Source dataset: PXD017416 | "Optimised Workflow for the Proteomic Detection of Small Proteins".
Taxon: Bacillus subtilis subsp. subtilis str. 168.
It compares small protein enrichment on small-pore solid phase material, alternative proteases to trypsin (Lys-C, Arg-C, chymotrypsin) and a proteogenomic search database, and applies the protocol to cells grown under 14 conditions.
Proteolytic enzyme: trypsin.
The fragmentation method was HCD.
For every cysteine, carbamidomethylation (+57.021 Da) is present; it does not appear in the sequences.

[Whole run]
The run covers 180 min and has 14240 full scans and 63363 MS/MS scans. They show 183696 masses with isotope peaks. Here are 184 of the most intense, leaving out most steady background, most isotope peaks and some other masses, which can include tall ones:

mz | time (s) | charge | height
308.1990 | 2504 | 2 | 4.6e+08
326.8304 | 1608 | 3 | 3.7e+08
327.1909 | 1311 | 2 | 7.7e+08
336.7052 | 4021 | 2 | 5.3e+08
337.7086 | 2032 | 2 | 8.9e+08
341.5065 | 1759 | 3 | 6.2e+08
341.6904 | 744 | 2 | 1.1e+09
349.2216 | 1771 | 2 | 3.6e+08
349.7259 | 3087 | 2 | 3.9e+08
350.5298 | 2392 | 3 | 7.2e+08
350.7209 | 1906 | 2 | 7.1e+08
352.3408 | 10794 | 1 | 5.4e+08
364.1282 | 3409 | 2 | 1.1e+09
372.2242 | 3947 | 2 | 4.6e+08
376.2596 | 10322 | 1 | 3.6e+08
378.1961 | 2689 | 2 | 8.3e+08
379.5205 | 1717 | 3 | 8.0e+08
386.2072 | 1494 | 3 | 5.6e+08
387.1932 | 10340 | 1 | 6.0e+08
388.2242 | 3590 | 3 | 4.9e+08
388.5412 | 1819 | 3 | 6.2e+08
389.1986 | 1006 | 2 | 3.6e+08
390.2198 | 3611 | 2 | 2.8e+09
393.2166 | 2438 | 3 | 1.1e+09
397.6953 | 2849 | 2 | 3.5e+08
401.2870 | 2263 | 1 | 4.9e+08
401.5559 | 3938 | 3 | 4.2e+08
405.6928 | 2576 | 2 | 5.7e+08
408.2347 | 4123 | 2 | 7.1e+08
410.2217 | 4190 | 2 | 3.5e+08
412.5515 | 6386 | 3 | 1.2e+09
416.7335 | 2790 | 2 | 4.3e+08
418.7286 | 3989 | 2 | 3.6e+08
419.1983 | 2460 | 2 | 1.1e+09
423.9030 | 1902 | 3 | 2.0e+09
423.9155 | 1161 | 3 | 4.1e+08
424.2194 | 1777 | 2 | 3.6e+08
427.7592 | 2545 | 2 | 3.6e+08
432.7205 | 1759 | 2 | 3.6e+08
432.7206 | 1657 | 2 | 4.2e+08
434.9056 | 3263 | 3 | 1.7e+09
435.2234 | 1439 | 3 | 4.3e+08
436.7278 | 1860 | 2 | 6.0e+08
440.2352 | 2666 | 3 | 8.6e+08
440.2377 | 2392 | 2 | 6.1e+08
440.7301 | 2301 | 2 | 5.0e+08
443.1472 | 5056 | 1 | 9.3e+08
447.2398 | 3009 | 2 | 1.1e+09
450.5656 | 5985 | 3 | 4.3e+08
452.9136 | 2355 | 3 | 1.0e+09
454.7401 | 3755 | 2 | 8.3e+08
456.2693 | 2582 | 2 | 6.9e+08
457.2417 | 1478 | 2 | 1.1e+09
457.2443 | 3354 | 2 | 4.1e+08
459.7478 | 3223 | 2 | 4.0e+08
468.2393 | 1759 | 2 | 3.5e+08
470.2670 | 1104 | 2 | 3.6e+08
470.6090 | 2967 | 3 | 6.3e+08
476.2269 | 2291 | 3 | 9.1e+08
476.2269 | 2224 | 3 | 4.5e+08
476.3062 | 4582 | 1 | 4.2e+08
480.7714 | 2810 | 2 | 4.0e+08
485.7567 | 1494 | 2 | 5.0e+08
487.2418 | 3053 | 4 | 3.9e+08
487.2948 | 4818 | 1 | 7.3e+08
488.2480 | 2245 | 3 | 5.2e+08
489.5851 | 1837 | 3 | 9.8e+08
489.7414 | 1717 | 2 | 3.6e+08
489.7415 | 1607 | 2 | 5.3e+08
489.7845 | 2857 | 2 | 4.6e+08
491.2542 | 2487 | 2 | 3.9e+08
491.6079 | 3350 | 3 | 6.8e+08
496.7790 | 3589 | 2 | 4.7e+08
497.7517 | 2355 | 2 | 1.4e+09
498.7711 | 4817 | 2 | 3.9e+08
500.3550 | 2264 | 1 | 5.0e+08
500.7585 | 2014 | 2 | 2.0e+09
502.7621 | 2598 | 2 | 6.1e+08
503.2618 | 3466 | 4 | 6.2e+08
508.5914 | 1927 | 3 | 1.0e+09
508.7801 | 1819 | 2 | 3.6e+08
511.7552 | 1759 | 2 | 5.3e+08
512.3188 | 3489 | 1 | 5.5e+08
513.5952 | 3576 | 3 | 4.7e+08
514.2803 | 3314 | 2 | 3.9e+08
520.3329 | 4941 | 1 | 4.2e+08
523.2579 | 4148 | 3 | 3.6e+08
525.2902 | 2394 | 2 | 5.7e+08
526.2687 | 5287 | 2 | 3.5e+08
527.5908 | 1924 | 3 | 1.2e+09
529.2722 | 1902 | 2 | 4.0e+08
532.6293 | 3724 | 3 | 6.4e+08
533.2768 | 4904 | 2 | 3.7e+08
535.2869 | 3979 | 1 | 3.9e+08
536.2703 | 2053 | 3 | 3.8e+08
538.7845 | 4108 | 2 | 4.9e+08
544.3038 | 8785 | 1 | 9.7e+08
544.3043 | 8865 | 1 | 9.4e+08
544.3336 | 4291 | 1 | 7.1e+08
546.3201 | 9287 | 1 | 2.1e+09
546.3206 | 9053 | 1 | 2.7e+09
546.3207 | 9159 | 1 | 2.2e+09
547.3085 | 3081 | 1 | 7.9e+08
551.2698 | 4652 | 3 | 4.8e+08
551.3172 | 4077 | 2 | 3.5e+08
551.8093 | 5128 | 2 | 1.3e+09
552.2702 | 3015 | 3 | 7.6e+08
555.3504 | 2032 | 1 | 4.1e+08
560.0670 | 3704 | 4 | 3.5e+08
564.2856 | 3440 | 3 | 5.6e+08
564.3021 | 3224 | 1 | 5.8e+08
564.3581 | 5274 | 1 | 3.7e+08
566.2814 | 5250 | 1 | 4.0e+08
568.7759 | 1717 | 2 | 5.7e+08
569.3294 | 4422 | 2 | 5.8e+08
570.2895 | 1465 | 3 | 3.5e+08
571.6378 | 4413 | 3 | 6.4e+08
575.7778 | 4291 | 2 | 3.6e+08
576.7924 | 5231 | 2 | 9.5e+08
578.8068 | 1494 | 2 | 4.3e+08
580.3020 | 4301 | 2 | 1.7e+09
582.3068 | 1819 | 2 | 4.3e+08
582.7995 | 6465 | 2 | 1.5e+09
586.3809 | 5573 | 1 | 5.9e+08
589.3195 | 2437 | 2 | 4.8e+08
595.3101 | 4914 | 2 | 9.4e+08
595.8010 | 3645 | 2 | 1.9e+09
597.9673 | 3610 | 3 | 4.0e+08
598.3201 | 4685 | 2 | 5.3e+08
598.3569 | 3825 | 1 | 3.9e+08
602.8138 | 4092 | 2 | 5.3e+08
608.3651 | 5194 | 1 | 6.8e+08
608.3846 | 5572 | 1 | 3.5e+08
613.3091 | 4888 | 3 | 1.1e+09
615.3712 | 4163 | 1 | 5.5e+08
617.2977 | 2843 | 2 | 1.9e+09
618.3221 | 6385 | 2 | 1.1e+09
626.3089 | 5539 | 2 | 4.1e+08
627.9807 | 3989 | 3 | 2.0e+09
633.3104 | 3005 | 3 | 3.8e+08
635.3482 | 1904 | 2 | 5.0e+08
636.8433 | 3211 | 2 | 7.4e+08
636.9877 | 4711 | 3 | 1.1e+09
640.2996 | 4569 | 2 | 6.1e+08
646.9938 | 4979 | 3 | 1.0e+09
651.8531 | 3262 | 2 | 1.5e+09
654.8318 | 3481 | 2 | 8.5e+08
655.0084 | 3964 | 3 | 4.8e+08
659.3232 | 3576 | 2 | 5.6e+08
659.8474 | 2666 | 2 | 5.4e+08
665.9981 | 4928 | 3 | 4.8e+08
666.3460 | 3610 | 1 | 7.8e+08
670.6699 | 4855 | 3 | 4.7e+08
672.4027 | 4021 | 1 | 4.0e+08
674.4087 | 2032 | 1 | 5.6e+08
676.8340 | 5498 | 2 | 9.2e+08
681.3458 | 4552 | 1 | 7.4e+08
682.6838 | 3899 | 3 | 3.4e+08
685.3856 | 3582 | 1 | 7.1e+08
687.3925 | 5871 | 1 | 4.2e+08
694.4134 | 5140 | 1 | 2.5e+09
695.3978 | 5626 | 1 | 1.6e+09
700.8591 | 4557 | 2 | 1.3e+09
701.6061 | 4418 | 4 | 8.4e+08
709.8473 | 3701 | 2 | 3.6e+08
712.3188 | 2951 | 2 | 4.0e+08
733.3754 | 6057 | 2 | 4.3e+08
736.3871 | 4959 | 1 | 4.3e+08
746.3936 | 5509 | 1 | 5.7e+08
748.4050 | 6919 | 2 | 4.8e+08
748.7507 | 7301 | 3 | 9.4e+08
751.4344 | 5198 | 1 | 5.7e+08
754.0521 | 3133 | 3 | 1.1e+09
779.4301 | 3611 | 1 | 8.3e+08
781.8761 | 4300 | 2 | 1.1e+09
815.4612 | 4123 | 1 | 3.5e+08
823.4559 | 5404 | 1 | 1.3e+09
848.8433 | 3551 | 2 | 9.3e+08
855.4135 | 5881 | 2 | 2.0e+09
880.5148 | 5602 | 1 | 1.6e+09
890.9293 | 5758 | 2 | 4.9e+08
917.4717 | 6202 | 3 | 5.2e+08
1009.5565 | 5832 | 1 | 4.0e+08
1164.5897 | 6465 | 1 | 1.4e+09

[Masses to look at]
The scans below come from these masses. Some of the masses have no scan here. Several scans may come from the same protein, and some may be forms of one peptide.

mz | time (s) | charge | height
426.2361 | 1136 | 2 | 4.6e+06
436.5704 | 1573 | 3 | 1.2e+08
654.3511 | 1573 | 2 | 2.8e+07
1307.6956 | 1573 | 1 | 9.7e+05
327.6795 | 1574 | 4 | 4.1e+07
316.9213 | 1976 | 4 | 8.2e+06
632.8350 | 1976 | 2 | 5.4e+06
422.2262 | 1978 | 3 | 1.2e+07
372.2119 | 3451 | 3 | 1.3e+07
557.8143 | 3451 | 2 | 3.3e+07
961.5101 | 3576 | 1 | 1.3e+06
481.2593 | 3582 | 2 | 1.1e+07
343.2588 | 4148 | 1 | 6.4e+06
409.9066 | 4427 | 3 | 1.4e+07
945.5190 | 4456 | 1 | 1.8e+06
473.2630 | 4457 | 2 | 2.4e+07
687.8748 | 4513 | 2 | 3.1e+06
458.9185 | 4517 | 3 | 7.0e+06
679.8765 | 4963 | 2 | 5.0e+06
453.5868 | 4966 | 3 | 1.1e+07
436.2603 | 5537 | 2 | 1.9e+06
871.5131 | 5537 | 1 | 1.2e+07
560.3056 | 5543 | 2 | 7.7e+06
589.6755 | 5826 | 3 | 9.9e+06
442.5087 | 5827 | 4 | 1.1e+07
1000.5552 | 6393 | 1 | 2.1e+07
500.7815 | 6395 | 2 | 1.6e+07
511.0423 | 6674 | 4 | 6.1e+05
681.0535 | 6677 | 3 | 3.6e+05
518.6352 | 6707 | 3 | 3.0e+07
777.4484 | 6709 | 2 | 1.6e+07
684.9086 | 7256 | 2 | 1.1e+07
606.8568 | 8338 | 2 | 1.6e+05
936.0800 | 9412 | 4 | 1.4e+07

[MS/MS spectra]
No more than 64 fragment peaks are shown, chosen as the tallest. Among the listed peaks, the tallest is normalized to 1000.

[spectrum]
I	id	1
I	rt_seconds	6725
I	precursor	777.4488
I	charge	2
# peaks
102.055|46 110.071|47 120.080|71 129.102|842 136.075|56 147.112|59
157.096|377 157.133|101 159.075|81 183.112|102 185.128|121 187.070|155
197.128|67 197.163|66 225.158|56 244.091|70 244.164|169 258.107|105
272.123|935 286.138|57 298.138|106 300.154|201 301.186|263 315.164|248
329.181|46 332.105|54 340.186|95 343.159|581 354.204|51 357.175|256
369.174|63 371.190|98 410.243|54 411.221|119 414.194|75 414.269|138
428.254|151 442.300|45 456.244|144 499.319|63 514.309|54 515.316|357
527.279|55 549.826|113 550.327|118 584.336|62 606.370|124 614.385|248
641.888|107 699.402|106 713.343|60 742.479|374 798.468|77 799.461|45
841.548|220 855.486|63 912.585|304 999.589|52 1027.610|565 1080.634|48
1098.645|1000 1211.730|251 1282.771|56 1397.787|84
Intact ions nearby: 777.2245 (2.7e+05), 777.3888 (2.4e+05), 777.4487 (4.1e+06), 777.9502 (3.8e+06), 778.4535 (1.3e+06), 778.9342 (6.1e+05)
Explained peaks: 129.102 -> a2, 147.112 -> y1, 157.096 -> b2, 157.133 -> int AL-CO, 159.075 -> int DA-CO, 185.128 -> int AL, 187.070 -> int DA, 244.164 -> y2, 258.107 -> int ADA, 272.123 -> b3, 286.138 -> int VDA, 300.154 -> int DAL, 301.186 -> y3, 315.164 -> a4, 343.159 -> b4, 357.175 -> int ADAV, 371.190 -> int DALA, 414.269 -> y4, 442.300 -> int KVTL, 456.244 -> b5, 514.309 -> y10^2, 515.316 -> y5, 527.279 -> b6, 549.826 -> y11^2, 550.327 -> y11^2+i, 606.370 -> y12^2, 614.385 -> y6, 641.888 -> y13^2, 699.402 -> y14^2, 713.343 -> b8, 742.479 -> y7, 841.548 -> y8, 912.585 -> y9, 1027.610 -> y10, 1080.634 -> y11-H2O, 1098.645 -> y11, 1211.730 -> y12, 1282.771 -> y13, 1397.787 -> y14
Top hit: GVDALADAVKVTLGPK
Confidence: 99%

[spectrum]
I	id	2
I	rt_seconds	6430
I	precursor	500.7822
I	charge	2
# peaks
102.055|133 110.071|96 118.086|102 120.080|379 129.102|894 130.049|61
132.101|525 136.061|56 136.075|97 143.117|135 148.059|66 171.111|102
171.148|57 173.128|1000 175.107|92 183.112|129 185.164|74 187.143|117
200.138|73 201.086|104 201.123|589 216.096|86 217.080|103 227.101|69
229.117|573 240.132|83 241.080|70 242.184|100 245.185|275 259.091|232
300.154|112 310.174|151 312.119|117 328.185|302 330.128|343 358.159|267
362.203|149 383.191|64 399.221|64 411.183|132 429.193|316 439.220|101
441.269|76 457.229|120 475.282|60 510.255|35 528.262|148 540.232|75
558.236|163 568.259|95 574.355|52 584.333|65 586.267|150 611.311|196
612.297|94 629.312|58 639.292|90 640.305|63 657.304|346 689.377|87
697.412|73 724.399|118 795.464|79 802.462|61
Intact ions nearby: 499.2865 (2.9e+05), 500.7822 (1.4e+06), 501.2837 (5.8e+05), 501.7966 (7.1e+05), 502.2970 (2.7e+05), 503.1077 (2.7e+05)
Explained peaks: 102.055 -> a1, 132.101 -> y1, 201.123 -> a2, 229.117 -> b2, 245.185 -> y2, 300.154 -> int EAV, 310.174 -> b3-H2O, 312.119 -> int EEA-H2O, 328.185 -> b3, 330.128 -> int EEA, 358.159 -> int VEE, 429.193 -> int VEEA, 439.220 -> b4-H2O, 457.229 -> b4, 568.259 -> b5-H2O, 586.267 -> b5, 629.312 -> a6, 639.292 -> b6-H2O, 657.304 -> b6
Top hit: EVVEEAVII
Confidence: 99%

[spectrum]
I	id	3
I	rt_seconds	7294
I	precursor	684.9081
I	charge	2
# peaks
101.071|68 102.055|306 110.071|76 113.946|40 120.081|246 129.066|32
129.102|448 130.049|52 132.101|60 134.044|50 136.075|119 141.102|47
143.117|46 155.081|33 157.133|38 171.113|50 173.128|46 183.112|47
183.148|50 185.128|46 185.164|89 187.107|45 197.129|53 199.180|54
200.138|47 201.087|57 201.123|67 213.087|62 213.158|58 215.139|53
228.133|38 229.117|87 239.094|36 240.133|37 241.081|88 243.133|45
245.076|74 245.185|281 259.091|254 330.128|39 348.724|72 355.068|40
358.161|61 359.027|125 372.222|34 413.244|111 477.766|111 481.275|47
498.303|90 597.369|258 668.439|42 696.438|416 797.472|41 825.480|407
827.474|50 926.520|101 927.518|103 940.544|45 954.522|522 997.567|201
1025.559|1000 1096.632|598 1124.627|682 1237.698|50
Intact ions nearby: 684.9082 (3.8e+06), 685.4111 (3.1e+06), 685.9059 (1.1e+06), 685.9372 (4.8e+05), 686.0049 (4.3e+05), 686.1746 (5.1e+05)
Relative to scan 2, the neutral mass is about 368.25 Da heavier. Shared peaks include scan 2's y1 and y2. Moved by the same mass: that scan's b2 to 597.369 (b5 here), b3 to 696.438 (b6 here), b4 to 825.480 (b7 here), b5 to 954.522 (b8 here), b6 to 1025.559 (b9 here).
Explained peaks: 102.055 -> imm E, 132.101 -> y1, 143.117 -> int AV-CO, 171.113 -> int AV, 185.164 -> int LV-CO, 201.087 -> int EA, 201.123 -> int VE-CO, 213.158 -> int LV, 229.117 -> int VE, 241.081 -> int EE-H2O, 245.185 -> y2, 259.091 -> int EE, 330.128 -> int EEA, 348.724 -> b6^2, 358.161 -> int VEE, 413.244 -> b7^2, 477.766 -> b8^2, 481.275 -> b4-NH3, 498.303 -> b4, 597.369 -> b5, 668.439 -> a6, 696.438 -> b6, 825.480 -> b7, 954.522 -> b8, 997.567 -> a9, 1025.559 -> b9, 1096.632 -> a10, 1124.627 -> b10
Top hit: RLVEVVEEAVII
Confidence: 99%

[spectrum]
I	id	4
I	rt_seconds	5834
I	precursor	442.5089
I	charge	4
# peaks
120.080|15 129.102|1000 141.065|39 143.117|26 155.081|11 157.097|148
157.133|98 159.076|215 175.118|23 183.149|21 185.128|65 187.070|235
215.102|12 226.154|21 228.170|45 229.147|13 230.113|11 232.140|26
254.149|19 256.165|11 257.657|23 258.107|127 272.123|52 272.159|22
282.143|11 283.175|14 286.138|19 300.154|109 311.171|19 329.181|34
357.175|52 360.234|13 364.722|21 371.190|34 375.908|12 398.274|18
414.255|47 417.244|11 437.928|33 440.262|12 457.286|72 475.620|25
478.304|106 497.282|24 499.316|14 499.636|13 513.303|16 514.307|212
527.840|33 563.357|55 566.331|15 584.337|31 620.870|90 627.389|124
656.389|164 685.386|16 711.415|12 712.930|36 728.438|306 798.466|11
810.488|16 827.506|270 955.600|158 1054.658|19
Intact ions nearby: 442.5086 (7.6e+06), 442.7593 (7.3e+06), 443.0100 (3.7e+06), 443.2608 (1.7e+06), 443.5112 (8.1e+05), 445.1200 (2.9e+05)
Against scan 1, this peptide measures about 213.12 Da heavier. Recurring here: that scan's b2 and b3. Shifted by that mass: that scan's y1 to 360.234 (y3 here), y2 to 457.286 (y4 here), y3 to 514.307 (y5 here), y4 to 627.389 (y6 here), y5 to 728.438 (y7 here).
Explained peaks: 129.102 -> a2, 155.081 -> int GP, 157.097 -> b2, 157.133 -> int AL-CO, 159.076 -> int DA-CO, 175.118 -> y1, 185.128 -> int AL, 187.070 -> int DA, 215.102 -> int VD, 226.154 -> int PK, 228.170 -> int VK, 229.147 -> y4^2, 232.140 -> y2, 254.149 -> int TLG-H2O, 256.165 -> int ALA, 257.657 -> y5^2, 258.107 -> int ADA, 272.123 -> b3, 272.159 -> int TLG, 283.175 -> int GPK, 286.138 -> int VDA, 300.154 -> int DAL, 357.175 -> int ADAV, 360.234 -> y3, 364.722 -> y7^2, 371.190 -> int DALA, 375.908 -> y11^3, 398.274 -> int AVKV, 414.255 -> y8^2, 437.928 -> y13^3, 440.262 -> y4-NH3, 457.286 -> y4, 475.620 -> y14^3, 478.304 -> y9^2, 497.282 -> y5-NH3, 514.307 -> y5, 527.840 -> y10^2, 563.357 -> y11^2, 620.870 -> y12^2, 627.389 -> y6, 656.389 -> y13^2, 711.415 -> y7-NH3, 712.930 -> y14^2, 728.438 -> y7, 827.506 -> y8, 955.600 -> y9
Top hit: GVDALADAVKVTLGPKGR
Confidence: 99%

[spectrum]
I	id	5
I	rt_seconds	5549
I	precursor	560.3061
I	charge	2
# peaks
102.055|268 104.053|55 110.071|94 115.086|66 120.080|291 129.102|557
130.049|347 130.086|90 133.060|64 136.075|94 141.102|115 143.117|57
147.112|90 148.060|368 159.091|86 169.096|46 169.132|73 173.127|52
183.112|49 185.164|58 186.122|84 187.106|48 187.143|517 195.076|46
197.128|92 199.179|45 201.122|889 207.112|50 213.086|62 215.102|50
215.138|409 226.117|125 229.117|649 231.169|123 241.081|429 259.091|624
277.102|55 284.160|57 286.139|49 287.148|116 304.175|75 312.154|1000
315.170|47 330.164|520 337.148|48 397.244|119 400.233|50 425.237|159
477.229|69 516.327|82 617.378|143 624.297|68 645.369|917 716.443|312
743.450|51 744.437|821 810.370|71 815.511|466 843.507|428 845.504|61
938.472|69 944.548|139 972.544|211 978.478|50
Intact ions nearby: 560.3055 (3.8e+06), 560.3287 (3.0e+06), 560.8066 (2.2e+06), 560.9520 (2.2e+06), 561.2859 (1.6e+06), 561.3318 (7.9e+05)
Explained peaks: 102.055 -> imm E, 120.080 -> imm F, 130.049 -> y1-H2O, 148.060 -> y1, 259.091 -> y2-H2O, 277.102 -> y2, 287.148 -> b2-NH3, 304.175 -> b2, 400.233 -> b3-NH3, 516.327 -> b4, 617.378 -> a5, 645.369 -> b5, 716.443 -> a6, 744.437 -> b6, 815.511 -> a7, 843.507 -> b7, 944.548 -> a8, 972.544 -> b8
Top hit: FRLVEVVEE
Confidence: 99%

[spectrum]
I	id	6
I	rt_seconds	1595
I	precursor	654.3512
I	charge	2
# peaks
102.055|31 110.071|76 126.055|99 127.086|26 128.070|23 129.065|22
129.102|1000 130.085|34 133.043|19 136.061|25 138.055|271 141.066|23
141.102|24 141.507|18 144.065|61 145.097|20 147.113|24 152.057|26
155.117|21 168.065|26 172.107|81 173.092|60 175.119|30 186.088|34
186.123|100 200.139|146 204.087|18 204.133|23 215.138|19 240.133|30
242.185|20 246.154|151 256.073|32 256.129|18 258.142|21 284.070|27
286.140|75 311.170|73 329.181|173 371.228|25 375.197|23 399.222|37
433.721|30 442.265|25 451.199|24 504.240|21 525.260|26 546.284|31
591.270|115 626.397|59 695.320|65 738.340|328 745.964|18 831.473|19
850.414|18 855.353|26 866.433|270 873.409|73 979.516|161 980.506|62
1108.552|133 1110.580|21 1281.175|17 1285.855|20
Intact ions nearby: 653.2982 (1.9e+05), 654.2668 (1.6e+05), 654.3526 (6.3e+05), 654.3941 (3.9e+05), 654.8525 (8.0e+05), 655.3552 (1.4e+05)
Explained peaks: 102.055 -> imm E, 175.119 -> y1, 200.139 -> b2, 246.154 -> y2, 311.170 -> b3-H2O, 329.181 -> b3, 371.228 -> int KEI, 375.197 -> y3, 433.721 -> y7^2, 442.265 -> b4, 504.240 -> y4, 591.270 -> y5, 738.340 -> y6, 866.433 -> y7, 979.516 -> y8, 1108.552 -> y9
Top hit: AKEIKFSEEAR
Confidence: 99%

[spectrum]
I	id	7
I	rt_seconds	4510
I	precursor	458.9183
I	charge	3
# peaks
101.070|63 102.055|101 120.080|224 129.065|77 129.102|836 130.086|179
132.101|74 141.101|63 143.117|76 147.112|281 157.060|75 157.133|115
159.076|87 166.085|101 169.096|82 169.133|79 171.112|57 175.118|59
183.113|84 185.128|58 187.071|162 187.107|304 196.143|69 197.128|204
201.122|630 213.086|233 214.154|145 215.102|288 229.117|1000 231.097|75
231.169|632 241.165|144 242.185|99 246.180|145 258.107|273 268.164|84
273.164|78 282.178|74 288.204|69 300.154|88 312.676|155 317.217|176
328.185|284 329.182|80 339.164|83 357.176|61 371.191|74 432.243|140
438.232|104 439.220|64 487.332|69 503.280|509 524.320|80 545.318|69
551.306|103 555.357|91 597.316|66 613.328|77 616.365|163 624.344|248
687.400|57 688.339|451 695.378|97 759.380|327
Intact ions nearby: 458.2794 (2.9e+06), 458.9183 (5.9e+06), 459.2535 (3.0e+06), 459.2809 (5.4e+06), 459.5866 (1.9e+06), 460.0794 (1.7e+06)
Explained peaks: 129.102 -> y1-H2O, 130.086 -> y1-NH3, 147.112 -> y1, 197.128 -> b2-CH4SO, 229.117 -> b4-NH3^2, 246.180 -> y2, 258.107 -> int ADA, 300.154 -> int DAL, 317.217 -> y3, 357.176 -> int ADAV, 371.191 -> b7-H2O^2, 432.243 -> y4, 503.280 -> y5, 616.365 -> y6, 624.344 -> b6-CH4SO, 687.400 -> y7, 688.339 -> b6, 695.378 -> b7-CH4SO, 759.380 -> b7
Top hit: M[Oxidation]LRGVDALADAVK
Confidence: 99%

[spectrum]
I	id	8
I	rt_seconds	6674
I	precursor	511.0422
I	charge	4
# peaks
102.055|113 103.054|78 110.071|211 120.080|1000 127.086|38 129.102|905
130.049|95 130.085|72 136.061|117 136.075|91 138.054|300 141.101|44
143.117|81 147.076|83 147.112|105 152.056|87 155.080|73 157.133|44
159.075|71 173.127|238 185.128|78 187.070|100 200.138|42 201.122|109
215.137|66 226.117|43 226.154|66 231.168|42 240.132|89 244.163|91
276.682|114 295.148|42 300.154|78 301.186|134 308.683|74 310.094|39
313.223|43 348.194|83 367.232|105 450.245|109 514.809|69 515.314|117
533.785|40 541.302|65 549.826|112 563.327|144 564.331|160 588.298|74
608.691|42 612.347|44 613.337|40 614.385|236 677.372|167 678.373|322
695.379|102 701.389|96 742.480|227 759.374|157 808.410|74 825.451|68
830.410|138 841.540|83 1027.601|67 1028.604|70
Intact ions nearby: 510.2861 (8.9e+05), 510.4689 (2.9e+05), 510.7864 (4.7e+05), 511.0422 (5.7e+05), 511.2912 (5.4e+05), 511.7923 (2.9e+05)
Compared with scan 1, this peptide measures about 487.26 Da heavier. Recurring here: scan 1's y2, y3, y5, y6, y7, y8, y10 and y11^2. Shifted by that mass: that scan's b3 to 759.374 (b7 here), b4 to 830.410 (b8 here).
Explained peaks: 129.102 -> y1-H2O, 130.085 -> y1-NH3, 147.112 -> y1, 155.080 -> b2-CH4SO, 226.154 -> y2-H2O, 244.163 -> y2, 301.186 -> y3, 515.314 -> y5, 541.302 -> y11-NH3^2, 549.826 -> y11^2, 614.385 -> y6, 695.379 -> b7-CH4SO, 742.480 -> y7, 759.374 -> b7, 830.410 -> b8, 841.540 -> y8, 1027.601 -> y10, 1028.604 -> y10+i
Top hit: AM[Oxidation]LRGVDALADAVKVTLGPK
Confidence: 99%

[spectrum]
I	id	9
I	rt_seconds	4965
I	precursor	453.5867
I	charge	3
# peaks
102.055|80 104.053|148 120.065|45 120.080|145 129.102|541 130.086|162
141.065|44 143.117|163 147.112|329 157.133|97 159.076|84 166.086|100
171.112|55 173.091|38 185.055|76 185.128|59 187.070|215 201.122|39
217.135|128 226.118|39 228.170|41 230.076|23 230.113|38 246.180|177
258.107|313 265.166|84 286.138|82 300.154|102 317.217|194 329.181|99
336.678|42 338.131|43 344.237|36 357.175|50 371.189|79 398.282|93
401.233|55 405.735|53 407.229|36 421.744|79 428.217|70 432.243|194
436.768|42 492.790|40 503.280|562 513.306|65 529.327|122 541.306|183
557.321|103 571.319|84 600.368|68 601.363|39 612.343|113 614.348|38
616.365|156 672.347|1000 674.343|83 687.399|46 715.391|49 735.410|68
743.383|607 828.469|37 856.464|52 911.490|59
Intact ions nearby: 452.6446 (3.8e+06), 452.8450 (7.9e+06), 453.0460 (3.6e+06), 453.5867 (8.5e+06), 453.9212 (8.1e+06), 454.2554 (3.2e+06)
Against scan 7, this peptide measures about 15.99 Da lighter. The peaks in common include that scan's y1, y2, y3, y4, y5, y6 and y7. Shifted by that mass: scan 7's b6 to 672.347, b7 to 743.383.
Explained peaks: 104.053 -> imm M, 129.102 -> y1-H2O, 130.086 -> y1-NH3, 143.117 -> int AV-CO, 147.112 -> y1, 157.133 -> int AL-CO, 159.076 -> int DA-CO, 171.112 -> int AV, 185.128 -> int AL, 187.070 -> int DA, 201.122 -> b3^2, 217.135 -> a2, 228.170 -> y2-H2O, 246.180 -> y2, 258.107 -> int ADA, 286.138 -> int VDA, 300.154 -> int DAL, 317.217 -> y3, 336.678 -> b6^2, 357.175 -> int ADAV, 371.189 -> int DALA, 401.233 -> b3, 432.243 -> y4, 503.280 -> y5, 529.327 -> a5, 557.321 -> b5, 614.348 -> y12^2, 616.365 -> y6, 672.347 -> b6, 687.399 -> y7, 715.391 -> a7, 743.383 -> b7, 828.469 -> a8, 856.464 -> b8
Top hit: MLRGVDALADAVK
Confidence: 99%

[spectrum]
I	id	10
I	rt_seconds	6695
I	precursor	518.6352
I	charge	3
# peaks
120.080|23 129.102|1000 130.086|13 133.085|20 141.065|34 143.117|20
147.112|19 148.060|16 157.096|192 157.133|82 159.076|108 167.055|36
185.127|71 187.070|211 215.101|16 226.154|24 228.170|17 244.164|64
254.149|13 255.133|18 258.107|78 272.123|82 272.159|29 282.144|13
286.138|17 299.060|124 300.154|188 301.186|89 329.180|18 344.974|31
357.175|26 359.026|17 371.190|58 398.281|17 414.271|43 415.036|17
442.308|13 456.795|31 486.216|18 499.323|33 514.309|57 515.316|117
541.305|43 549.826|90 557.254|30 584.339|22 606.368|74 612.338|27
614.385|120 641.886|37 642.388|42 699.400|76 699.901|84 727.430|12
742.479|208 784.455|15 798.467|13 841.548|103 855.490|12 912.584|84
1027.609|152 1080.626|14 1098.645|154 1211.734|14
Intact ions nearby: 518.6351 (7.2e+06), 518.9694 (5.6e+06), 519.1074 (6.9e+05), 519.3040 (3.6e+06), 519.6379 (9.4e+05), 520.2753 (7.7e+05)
The same neutral mass as scan 1, at another charge and at about the same time. Recurring here: that scan's y10, y10^2, y11, y11^2, y12, y12^2, y13^2 and y14^2.
Explained peaks: 129.102 -> a2, 130.086 -> y1-NH3, 147.112 -> y1, 157.096 -> b2, 157.133 -> int AL-CO, 159.076 -> int DA-CO, 185.127 -> int AL, 187.070 -> int DA, 215.101 -> int VD, 226.154 -> y2-H2O, 228.170 -> int VK, 244.164 -> y2, 254.149 -> int TLG-H2O, 258.107 -> int ADA, 272.123 -> b3, 272.159 -> int TLG, 286.138 -> int VDA, 300.154 -> int DAL, 301.186 -> y3, 357.175 -> int ADAV, 371.190 -> int DALA, 414.271 -> y4, 456.795 -> y9^2, 514.309 -> y10^2, 515.316 -> y5, 549.826 -> y11^2, 606.368 -> y12^2, 614.385 -> y6, 641.886 -> y13^2, 642.388 -> y13^2+i, 699.400 -> y14^2, 699.901 -> y14^2+i, 742.479 -> y7, 841.548 -> y8, 912.584 -> y9, 1027.609 -> y10, 1080.626 -> y11-H2O, 1098.645 -> y11, 1211.734 -> y12
Top hit: GVDALADAVKVTLGPK
Confidence: 99%

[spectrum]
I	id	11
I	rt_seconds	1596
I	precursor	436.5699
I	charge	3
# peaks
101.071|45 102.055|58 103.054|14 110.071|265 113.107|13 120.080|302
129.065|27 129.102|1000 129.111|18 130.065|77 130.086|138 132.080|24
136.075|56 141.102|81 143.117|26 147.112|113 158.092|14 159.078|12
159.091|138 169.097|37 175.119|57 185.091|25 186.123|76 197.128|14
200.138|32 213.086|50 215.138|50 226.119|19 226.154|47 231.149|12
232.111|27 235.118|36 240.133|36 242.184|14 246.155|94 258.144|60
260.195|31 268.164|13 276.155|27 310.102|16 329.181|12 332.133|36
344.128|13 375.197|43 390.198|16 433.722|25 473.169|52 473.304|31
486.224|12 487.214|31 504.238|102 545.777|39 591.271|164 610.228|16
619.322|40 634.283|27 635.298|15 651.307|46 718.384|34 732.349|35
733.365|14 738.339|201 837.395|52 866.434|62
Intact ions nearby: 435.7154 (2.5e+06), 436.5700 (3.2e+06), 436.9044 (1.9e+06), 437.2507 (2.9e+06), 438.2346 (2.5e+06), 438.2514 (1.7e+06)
Same neutral mass as scan 6, in a different charge state and at about the same time. The peaks in common include scan 6's y1, y2, y3, y4, y5, y6, y7 and y7^2.
Explained peaks: 102.055 -> imm E, 120.080 -> imm F, 158.092 -> y1-NH3, 175.119 -> y1, 200.138 -> b2, 246.155 -> y2, 329.181 -> b3, 375.197 -> y3, 433.722 -> y7^2, 486.224 -> y4-H2O, 487.214 -> y4-NH3, 504.238 -> y4, 545.777 -> y9-H2O^2, 591.271 -> y5, 738.339 -> y6, 866.434 -> y7
Top hit: AKEIKFSEEAR
Confidence: 98%

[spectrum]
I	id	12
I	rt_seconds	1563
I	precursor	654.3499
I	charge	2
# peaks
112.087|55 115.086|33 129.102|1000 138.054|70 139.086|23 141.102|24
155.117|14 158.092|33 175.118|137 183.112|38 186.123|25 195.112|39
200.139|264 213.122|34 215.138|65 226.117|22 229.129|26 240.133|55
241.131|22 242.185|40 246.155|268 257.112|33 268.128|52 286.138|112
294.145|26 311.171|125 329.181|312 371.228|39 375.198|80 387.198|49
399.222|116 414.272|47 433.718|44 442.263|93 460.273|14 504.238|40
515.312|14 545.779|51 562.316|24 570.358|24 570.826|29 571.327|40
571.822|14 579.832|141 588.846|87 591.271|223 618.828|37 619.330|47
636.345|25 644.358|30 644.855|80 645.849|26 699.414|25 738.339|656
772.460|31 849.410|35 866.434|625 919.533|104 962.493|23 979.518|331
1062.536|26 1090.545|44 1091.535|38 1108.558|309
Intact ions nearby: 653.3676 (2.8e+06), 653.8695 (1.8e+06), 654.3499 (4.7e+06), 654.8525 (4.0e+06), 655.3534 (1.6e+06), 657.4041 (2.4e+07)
The same precursor as scan 6. Shared peaks include scan 6's y3, y4, y5, y6, y7, y7^2, y8 and y9.
Explained peaks: 112.087 -> imm R-NH3, 158.092 -> y1-NH3, 175.118 -> y1, 183.112 -> b2-NH3, 200.139 -> b2, 229.129 -> y2-NH3, 242.185 -> int IK, 246.155 -> y2, 311.171 -> b3-H2O, 329.181 -> b3, 371.228 -> int KEI, 375.198 -> y3, 414.272 -> a4, 433.718 -> y7^2, 442.263 -> b4, 504.238 -> y4, 545.779 -> y9-H2O^2, 570.358 -> b5, 591.271 -> y5, 618.828 -> y10^2, 619.330 -> y10^2+i, 699.414 -> b6-H2O, 738.339 -> y6, 849.410 -> y7-NH3, 866.434 -> y7, 962.493 -> y8-NH3, 979.518 -> y8, 1062.536 -> b9, 1090.545 -> y9-H2O, 1091.535 -> y9-NH3, 1108.558 -> y9
Top hit: AKEIKFSEEAR
Confidence: 99%

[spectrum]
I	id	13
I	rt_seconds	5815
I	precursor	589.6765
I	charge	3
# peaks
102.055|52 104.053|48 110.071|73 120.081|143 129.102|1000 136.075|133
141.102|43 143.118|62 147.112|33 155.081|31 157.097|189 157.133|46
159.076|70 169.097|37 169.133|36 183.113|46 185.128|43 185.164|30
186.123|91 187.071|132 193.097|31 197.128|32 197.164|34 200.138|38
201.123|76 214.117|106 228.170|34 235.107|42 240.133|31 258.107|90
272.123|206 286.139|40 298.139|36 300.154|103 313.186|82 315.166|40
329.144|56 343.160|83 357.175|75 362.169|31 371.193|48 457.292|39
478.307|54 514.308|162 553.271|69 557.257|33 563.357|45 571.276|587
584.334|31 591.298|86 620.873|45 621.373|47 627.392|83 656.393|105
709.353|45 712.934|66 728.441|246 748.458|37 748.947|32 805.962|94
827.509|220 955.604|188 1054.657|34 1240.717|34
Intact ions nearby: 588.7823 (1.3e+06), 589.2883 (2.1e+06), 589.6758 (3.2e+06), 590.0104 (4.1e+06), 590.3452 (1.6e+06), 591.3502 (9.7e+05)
The same neutral mass as scan 4, at another charge and at about the same time. The peaks in common include scan 4's y7, y8, y9, y9^2, y11^2, y12^2, y13^2 and y14^2.
Explained peaks: 129.102 -> a2, 155.081 -> int GP, 157.097 -> b2, 157.133 -> int AL-CO, 159.076 -> int DA-CO, 183.113 -> int VT-H2O, 185.128 -> int AL, 186.123 -> int KG, 187.071 -> int DA, 201.123 -> int VT, 228.170 -> int VK, 258.107 -> int ADA, 272.123 -> b3, 286.139 -> int VDA, 300.154 -> int DAL, 315.166 -> a4, 343.160 -> b4, 357.175 -> int ADAV, 371.193 -> int DALA, 457.292 -> y4, 478.307 -> y9^2, 514.308 -> y5, 563.357 -> y11^2, 620.873 -> y12^2, 621.373 -> y12^2+i, 627.392 -> y6, 656.393 -> y13^2, 712.934 -> y14^2, 728.441 -> y7, 748.458 -> y15^2, 805.962 -> y16^2, 827.509 -> y8, 955.604 -> y9
Top hit: GVDALADAVKVTLGPKGR
Confidence: 99%

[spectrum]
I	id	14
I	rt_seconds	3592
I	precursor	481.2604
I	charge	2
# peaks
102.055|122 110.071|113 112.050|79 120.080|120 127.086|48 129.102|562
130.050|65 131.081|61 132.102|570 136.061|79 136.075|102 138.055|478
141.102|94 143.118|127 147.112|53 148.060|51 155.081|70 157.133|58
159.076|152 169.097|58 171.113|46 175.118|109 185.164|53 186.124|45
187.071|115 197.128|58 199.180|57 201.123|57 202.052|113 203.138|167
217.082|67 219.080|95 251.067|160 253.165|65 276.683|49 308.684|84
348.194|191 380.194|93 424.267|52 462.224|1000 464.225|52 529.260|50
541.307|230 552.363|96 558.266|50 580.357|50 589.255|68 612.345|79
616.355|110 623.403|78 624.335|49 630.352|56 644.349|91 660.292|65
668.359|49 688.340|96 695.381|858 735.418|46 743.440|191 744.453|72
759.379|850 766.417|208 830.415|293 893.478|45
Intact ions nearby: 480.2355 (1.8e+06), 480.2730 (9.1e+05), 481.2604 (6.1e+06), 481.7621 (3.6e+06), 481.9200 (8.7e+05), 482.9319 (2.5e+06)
Explained peaks: 132.102 -> y1, 155.081 -> b2-CH4SO, 203.138 -> y2, 219.080 -> b2, 380.194 -> b7^2, 424.267 -> b4-CH4SO, 580.357 -> b6-CH4SO, 612.345 -> y6-H2O, 616.355 -> a6, 630.352 -> y6, 644.349 -> b6, 695.381 -> b7-CH4SO, 743.440 -> y7, 759.379 -> b7, 766.417 -> b8-CH4SO, 830.415 -> b8
Top hit: AM[Oxidation]LRGVDAL
Confidence: 99%

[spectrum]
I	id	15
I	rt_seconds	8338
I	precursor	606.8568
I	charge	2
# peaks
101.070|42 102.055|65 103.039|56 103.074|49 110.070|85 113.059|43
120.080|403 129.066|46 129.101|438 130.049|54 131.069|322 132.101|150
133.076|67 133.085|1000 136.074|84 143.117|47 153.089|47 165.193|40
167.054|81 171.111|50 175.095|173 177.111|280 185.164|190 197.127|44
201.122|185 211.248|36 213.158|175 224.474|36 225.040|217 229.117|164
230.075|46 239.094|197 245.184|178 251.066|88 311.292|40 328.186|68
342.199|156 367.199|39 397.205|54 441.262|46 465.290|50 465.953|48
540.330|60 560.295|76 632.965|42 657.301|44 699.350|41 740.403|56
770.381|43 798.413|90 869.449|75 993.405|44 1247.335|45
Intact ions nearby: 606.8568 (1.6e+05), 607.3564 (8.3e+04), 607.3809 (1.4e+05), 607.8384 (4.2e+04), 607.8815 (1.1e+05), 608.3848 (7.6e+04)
Compared with scan 3, this peptide measures about 156.10 Da lighter. Recurring here: that scan's y1 and y2. Moved by the same mass: scan 3's b4 to 342.199 (b3 here), b5 to 441.262 (b4 here), b6 to 540.330 (b5 here), b8 to 798.413 (b7 here), b9 to 869.449 (b8 here).
Explained peaks: 102.055 -> imm E, 132.101 -> y1, 185.164 -> a2, 213.158 -> b2, 245.184 -> y2, 342.199 -> b3, 441.262 -> b4, 540.330 -> b5, 798.413 -> b7, 869.449 -> b8
Top hit: LVEVVEEAVII
Confidence: 99%

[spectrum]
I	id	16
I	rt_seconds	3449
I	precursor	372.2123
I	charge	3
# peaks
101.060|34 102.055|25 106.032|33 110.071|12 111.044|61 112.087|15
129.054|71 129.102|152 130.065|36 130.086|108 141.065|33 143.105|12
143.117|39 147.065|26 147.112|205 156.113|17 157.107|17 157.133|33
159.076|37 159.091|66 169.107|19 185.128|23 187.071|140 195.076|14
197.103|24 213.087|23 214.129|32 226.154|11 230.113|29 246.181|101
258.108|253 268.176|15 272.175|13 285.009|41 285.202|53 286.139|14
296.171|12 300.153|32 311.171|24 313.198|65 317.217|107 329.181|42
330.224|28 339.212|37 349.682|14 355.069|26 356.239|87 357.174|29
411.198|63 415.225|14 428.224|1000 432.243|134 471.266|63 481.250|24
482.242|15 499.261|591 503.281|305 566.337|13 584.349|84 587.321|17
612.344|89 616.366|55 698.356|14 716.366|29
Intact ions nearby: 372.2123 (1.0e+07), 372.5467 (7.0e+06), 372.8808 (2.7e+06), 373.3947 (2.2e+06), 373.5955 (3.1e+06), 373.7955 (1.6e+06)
Against scan 9, this peptide measures about 244.12 Da lighter. The peaks in common include that scan's y1, y2, y3, y4, y5 and y6. Moved by the same mass: that scan's b5 to 313.198 (b3 here), b6 to 428.224 (b4 here), b7 to 499.261 (b5 here), b8 to 612.344 (b6 here).
Explained peaks: 112.087 -> imm R-NH3, 129.102 -> y1-H2O, 130.086 -> y1-NH3, 147.112 -> y1, 157.133 -> int AL-CO, 159.076 -> int DA-CO, 185.128 -> int AL, 187.071 -> int DA, 197.103 -> b2-NH3, 214.129 -> b2, 246.181 -> y2, 258.108 -> int ADA, 285.202 -> a3, 286.139 -> int VDA, 296.171 -> b3-NH3, 300.153 -> int DAL, 313.198 -> b3, 317.217 -> y3, 357.174 -> int ADAV, 411.198 -> b4-NH3, 428.224 -> b4, 432.243 -> y4, 471.266 -> a5, 481.250 -> b5-H2O, 499.261 -> b5, 503.281 -> y5, 584.349 -> a6, 612.344 -> b6, 616.366 -> y6
Top hit: RGVDALADAVK
Confidence: 99%

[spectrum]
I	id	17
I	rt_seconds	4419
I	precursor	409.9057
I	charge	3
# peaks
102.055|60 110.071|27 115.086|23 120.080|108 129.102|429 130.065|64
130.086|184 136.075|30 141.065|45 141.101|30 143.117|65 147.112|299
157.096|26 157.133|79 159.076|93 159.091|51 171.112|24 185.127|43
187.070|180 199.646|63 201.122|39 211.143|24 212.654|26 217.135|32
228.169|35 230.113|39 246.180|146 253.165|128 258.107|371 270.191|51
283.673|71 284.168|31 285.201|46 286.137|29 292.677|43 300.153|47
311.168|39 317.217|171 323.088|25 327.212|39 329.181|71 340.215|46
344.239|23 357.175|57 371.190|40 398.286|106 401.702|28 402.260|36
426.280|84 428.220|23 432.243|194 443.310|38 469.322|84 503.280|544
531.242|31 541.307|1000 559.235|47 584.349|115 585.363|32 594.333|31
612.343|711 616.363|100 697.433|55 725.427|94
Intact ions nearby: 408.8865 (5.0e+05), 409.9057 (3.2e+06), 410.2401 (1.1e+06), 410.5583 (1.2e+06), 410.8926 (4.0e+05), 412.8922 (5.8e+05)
Relative to scan 16, this peptide measures about 113.08 Da heavier. The peaks in common include scan 16's y1, y2, y3, y4, y5 and y6. Moved by the same mass: scan 16's b2 to 327.212 (b3 here), b3 to 426.280 (b4 here), b4 to 541.307 (b5 here), b5 to 612.343 (b6 here), b6 to 725.427 (b7 here).
Explained peaks: 129.102 -> y1-H2O, 130.086 -> y1-NH3, 143.117 -> int AV-CO, 147.112 -> y1, 157.096 -> int GV, 157.133 -> int AL-CO, 159.076 -> int DA-CO, 171.112 -> int AV, 185.127 -> int AL, 187.070 -> int DA, 228.169 -> y2-H2O, 246.180 -> y2, 253.165 -> b2-NH3, 258.107 -> int ADA, 270.191 -> b2, 286.137 -> int VDA, 300.153 -> int DAL, 317.217 -> y3, 327.212 -> b3, 357.175 -> int ADAV, 371.190 -> int DALA, 398.286 -> a4, 426.280 -> b4, 428.220 -> int RGVD, 432.243 -> y4, 503.280 -> y5, 541.307 -> b5, 584.349 -> a6, 594.333 -> b6-H2O, 612.343 -> b6, 616.363 -> y6, 697.433 -> a7, 725.427 -> b7
Top hit: LRGVDALADAVK
Confidence: 99%

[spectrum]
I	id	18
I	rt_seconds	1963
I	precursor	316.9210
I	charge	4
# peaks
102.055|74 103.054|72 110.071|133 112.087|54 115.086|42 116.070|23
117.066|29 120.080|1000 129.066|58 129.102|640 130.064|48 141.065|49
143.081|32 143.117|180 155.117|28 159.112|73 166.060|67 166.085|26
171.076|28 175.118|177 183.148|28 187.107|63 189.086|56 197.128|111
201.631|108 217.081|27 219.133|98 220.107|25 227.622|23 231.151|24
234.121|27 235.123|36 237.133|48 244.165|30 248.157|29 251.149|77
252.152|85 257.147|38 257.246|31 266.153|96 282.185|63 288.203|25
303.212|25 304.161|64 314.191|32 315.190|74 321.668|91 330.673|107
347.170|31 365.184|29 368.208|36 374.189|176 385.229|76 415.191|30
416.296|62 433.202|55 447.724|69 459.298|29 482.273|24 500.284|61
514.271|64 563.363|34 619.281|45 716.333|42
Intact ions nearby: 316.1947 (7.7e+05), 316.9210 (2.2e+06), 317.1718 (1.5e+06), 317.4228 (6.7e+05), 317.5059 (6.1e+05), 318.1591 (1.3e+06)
Explained peaks: 102.055 -> a1, 112.087 -> imm R-NH3, 120.080 -> imm F, 175.118 -> y1, 189.086 -> int SE-CO, 201.631 -> y3^2, 217.081 -> int SE, 257.147 -> y4-H2O^2, 266.153 -> y4^2, 314.191 -> y2-NH3, 321.668 -> y5-H2O^2, 330.673 -> y5^2, 365.184 -> y6-H2O^2, 374.189 -> y6^2, 385.229 -> y3-NH3, 447.724 -> y7^2, 500.284 -> b4-H2O, 514.271 -> y4-NH3
Top hit: EIKFSEEARR
Confidence: 99%

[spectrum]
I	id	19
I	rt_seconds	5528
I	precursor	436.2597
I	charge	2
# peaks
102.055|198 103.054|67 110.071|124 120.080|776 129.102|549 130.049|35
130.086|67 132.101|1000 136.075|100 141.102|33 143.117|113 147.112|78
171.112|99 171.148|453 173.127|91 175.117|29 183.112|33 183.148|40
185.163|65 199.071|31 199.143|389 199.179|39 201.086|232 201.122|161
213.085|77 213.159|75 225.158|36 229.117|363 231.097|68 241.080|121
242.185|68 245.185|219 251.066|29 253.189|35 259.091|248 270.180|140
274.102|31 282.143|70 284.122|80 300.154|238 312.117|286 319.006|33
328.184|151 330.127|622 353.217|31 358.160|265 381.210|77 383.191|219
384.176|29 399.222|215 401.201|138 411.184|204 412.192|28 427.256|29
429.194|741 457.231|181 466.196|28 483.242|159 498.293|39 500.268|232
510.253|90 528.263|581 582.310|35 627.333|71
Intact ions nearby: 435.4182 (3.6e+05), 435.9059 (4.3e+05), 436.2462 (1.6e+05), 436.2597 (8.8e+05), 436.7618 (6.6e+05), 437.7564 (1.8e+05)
Relative to scan 2, the neutral mass is about 129.04 Da lighter. Recurring here: that scan's y1 and y2. Shifted by that mass: that scan's b3 to 199.143 (b2 here), b4 to 328.184 (b3 here), b5 to 457.231 (b4 here), b6 to 528.263 (b5 here).
Explained peaks: 102.055 -> imm E, 132.101 -> y1, 171.148 -> a2, 199.143 -> b2, 245.185 -> y2, 282.143 -> int EAV-H2O, 300.154 -> int EAV, 312.117 -> int EEA-H2O, 328.184 -> b3, 330.127 -> int EEA, 358.160 -> int VEE, 427.256 -> parent-H2O^2, 429.194 -> int VEEA, 457.231 -> b4, 500.268 -> a5, 510.253 -> b5-H2O, 528.263 -> b5, 627.333 -> b6
Top hit: VVEEAVII
Confidence: 99%

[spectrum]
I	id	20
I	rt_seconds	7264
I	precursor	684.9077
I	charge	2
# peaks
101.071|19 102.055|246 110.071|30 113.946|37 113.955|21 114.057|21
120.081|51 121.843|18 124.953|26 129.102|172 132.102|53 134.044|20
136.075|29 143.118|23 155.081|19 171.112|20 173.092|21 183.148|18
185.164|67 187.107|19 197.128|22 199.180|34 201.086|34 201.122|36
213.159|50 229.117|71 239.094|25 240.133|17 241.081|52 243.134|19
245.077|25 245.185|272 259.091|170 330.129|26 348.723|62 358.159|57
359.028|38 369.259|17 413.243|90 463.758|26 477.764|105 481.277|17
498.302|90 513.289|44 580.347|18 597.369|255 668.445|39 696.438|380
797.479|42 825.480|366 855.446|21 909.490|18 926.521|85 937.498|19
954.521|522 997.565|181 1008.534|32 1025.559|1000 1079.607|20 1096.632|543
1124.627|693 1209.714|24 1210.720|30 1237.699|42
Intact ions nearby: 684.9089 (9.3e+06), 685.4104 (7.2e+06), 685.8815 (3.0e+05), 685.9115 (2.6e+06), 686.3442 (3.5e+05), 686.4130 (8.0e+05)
Same precursor as scan 3. Recurring here: that scan's b7, b7^2, b8, b8^2, b9, b10, y1 and y2.
Explained peaks: 102.055 -> imm E, 132.102 -> y1, 143.118 -> int AV-CO, 171.112 -> int AV, 173.092 -> int EA-CO, 185.164 -> int LV-CO, 201.086 -> int EA, 201.122 -> int VE-CO, 213.159 -> int LV, 229.117 -> int VE, 241.081 -> int EE-H2O, 245.185 -> y2, 259.091 -> int EE, 330.129 -> int EEA, 348.723 -> b6^2, 358.159 -> int VEE, 369.259 -> b3, 413.243 -> b7^2, 477.764 -> b8^2, 481.277 -> b4-NH3, 498.302 -> b4, 580.347 -> b5-NH3, 597.369 -> b5, 668.445 -> a6, 696.438 -> b6, 825.480 -> b7, 926.521 -> a8, 937.498 -> b8-NH3, 954.521 -> b8, 997.565 -> a9, 1008.534 -> b9-NH3, 1025.559 -> b9, 1096.632 -> a10, 1124.627 -> b10, 1209.714 -> a11, 1210.720 -> a11+i, 1237.699 -> b11
Top hit: RLVEVVEEAVII
Confidence: 99%

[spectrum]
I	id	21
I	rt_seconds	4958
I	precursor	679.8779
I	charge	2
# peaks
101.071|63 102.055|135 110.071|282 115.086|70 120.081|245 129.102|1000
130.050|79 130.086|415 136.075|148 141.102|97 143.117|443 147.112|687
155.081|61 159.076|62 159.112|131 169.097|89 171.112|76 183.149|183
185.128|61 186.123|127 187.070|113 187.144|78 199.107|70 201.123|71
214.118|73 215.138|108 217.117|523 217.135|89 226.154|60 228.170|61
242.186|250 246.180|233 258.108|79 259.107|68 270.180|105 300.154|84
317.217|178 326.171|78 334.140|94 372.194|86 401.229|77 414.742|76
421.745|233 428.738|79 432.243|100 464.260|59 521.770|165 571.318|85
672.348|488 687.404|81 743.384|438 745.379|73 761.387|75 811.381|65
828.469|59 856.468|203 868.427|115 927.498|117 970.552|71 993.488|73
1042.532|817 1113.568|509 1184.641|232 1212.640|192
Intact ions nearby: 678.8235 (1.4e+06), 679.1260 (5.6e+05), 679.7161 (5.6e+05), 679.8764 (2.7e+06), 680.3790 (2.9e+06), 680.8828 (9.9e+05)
Same neutral mass as scan 9, in a different charge state and at about the same time. Recurring here: that scan's b6, b7, b8, y1, y2, y3, y4 and y7.
Explained peaks: 129.102 -> y1-H2O, 130.086 -> y1-NH3, 143.117 -> int AV-CO, 147.112 -> y1, 159.076 -> int DA-CO, 171.112 -> int AV, 185.128 -> int AL, 187.070 -> int DA, 217.135 -> a2, 228.170 -> y2-H2O, 246.180 -> y2, 258.108 -> int ADA, 300.154 -> int DAL, 317.217 -> y3, 372.194 -> b7^2, 401.229 -> b3, 428.738 -> b8^2, 432.243 -> y4, 464.260 -> b9^2, 521.770 -> b10^2, 672.348 -> b6, 687.404 -> y7, 743.384 -> b7, 828.469 -> a8, 856.468 -> b8, 927.498 -> b9, 1042.532 -> b10, 1113.568 -> b11, 1184.641 -> a12, 1212.640 -> b12
Top hit: MLRGVDALADAVK
Confidence: 99%

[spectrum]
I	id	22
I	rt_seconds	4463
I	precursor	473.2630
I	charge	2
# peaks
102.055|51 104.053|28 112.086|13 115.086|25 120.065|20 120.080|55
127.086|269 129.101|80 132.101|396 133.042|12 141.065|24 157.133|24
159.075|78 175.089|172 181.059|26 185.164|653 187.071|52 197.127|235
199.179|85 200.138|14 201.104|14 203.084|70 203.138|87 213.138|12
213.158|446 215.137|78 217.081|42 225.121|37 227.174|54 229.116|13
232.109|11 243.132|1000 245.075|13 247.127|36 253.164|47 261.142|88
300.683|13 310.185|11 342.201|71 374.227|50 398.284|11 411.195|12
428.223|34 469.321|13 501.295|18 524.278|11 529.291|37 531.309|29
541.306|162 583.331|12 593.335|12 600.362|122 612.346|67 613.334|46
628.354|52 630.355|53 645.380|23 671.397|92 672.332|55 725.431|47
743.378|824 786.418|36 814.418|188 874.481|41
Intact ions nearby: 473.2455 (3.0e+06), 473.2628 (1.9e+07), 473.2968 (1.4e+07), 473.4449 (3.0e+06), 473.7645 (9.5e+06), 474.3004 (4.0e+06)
Compared with scan 14, the neutral mass is about 15.99 Da lighter. The peaks in common include scan 14's y1, y2 and y6. Shifted by that mass: that scan's b2 to 203.084, b6 to 628.354, b7 to 743.378, b8 to 814.418.
Explained peaks: 104.053 -> imm M, 112.086 -> imm R-NH3, 132.101 -> y1, 175.089 -> a2, 203.084 -> b2, 203.138 -> y2, 428.223 -> int RGVD, 501.295 -> a5, 529.291 -> b5, 600.362 -> a6, 612.346 -> y6-H2O, 613.334 -> y6-NH3, 628.354 -> b6, 630.355 -> y6, 725.431 -> y7-H2O, 743.378 -> b7, 814.418 -> b8, 874.481 -> y8
Top hit: AMLRGVDAL
Confidence: 99%

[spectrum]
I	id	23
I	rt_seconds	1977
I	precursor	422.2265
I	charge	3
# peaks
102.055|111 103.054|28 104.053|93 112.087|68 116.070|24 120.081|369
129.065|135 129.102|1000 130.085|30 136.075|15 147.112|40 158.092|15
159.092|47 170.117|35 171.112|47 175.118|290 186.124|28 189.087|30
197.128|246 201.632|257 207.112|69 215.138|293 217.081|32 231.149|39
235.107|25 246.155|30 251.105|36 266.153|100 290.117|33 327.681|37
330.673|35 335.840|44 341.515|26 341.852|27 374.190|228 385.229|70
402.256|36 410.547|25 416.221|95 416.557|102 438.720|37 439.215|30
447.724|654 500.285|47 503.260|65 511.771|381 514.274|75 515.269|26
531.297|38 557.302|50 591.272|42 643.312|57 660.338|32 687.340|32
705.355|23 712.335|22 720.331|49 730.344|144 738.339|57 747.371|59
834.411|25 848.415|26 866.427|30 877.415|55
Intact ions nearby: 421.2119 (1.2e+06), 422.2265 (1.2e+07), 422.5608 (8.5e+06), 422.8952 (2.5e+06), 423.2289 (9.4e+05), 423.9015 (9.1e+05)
Same neutral mass as scan 18, in a different charge state and at about the same time. Recurring here: that scan's y1, y3^2, y4^2, y5^2, y6^2 and y7^2.
Explained peaks: 102.055 -> a1, 112.087 -> imm R-NH3, 120.081 -> imm F, 158.092 -> y1-NH3, 175.118 -> y1, 189.087 -> int SE-CO, 201.632 -> y3^2, 207.112 -> int FS-CO, 215.138 -> a2, 217.081 -> int SE, 235.107 -> int FS, 266.153 -> y4^2, 330.673 -> y5^2, 341.515 -> y8^3, 341.852 -> y8^3+i, 374.190 -> y6^2, 385.229 -> y3-NH3, 402.256 -> y3, 416.221 -> parent-H2O^3, 416.557 -> parent-H2O^3+i, 438.720 -> y7-H2O^2, 439.215 -> y7-NH3^2, 447.724 -> y7^2, 500.285 -> b4-H2O, 503.260 -> y8-NH3^2, 511.771 -> y8^2, 514.274 -> y4-NH3, 531.297 -> y4, 643.312 -> y5-NH3, 660.338 -> y5, 730.344 -> y6-NH3, 747.371 -> y6, 877.415 -> y7-NH3
Top hit: EIKFSEEARR
Confidence: 99%

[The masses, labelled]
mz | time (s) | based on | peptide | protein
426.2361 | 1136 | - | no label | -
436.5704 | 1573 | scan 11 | AKEIKFSEEAR | groEL
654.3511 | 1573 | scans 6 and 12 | AKEIKFSEEAR | groEL
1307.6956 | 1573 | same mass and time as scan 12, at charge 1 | AKEIKFSEEAR | groEL
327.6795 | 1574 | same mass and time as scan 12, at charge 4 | AKEIKFSEEAR | groEL
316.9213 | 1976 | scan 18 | EIKFSEEARR | groEL
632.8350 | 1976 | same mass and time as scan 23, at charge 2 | EIKFSEEARR | groEL
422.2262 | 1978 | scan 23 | EIKFSEEARR | groEL
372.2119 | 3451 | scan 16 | RGVDALADAVK | groEL
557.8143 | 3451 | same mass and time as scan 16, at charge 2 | RGVDALADAVK | groEL
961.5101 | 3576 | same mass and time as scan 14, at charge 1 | AM[Oxidation]LRGVDAL | groEL
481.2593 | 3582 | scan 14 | AM[Oxidation]LRGVDAL | groEL
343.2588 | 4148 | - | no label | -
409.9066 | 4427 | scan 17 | LRGVDALADAVK | groEL
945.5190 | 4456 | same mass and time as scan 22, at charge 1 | AMLRGVDAL | groEL
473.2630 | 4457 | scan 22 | AMLRGVDAL | groEL
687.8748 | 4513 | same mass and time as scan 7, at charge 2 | M[Oxidation]LRGVDALADAVK | groEL
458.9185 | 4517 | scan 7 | M[Oxidation]LRGVDALADAVK | groEL
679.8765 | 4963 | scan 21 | MLRGVDALADAVK | groEL
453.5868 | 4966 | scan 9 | MLRGVDALADAVK | groEL
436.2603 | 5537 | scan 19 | VVEEAVII | rpsQ
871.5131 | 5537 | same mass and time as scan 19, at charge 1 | VVEEAVII | rpsQ
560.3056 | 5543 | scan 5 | FRLVEVVEE | rpsQ
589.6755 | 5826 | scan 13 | GVDALADAVKVTLGPKGR | groEL
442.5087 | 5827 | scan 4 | GVDALADAVKVTLGPKGR | groEL
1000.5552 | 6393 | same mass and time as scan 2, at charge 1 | EVVEEAVII | rpsQ
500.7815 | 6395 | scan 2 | EVVEEAVII | rpsQ
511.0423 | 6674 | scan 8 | AM[Oxidation]LRGVDALADAVKVTLGPK | groEL
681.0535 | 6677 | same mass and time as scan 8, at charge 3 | AM[Oxidation]LRGVDALADAVKVTLGPK | groEL
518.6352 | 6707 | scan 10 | GVDALADAVKVTLGPK | groEL
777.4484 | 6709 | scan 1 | GVDALADAVKVTLGPK | groEL
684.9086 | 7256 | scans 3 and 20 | RLVEVVEEAVII | rpsQ
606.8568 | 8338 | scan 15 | LVEVVEEAVII | rpsQ
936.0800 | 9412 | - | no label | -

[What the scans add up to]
- Scans 1, 4, 6, 7, 8, 9, 10, 11, 12, 13, 14, 16, 17, 18, 21, 22 and 23: 9 peptides of Chaperonin GroEL (groEL, P28598). These scans cover residues 2-35 of its 544 residues.
- Scans 2, 3, 5, 15, 19 and 20: 5 peptides of Small ribosomal subunit protein uS17 (rpsQ, P12874). These scans cover residues 75-87 of its 87 residues.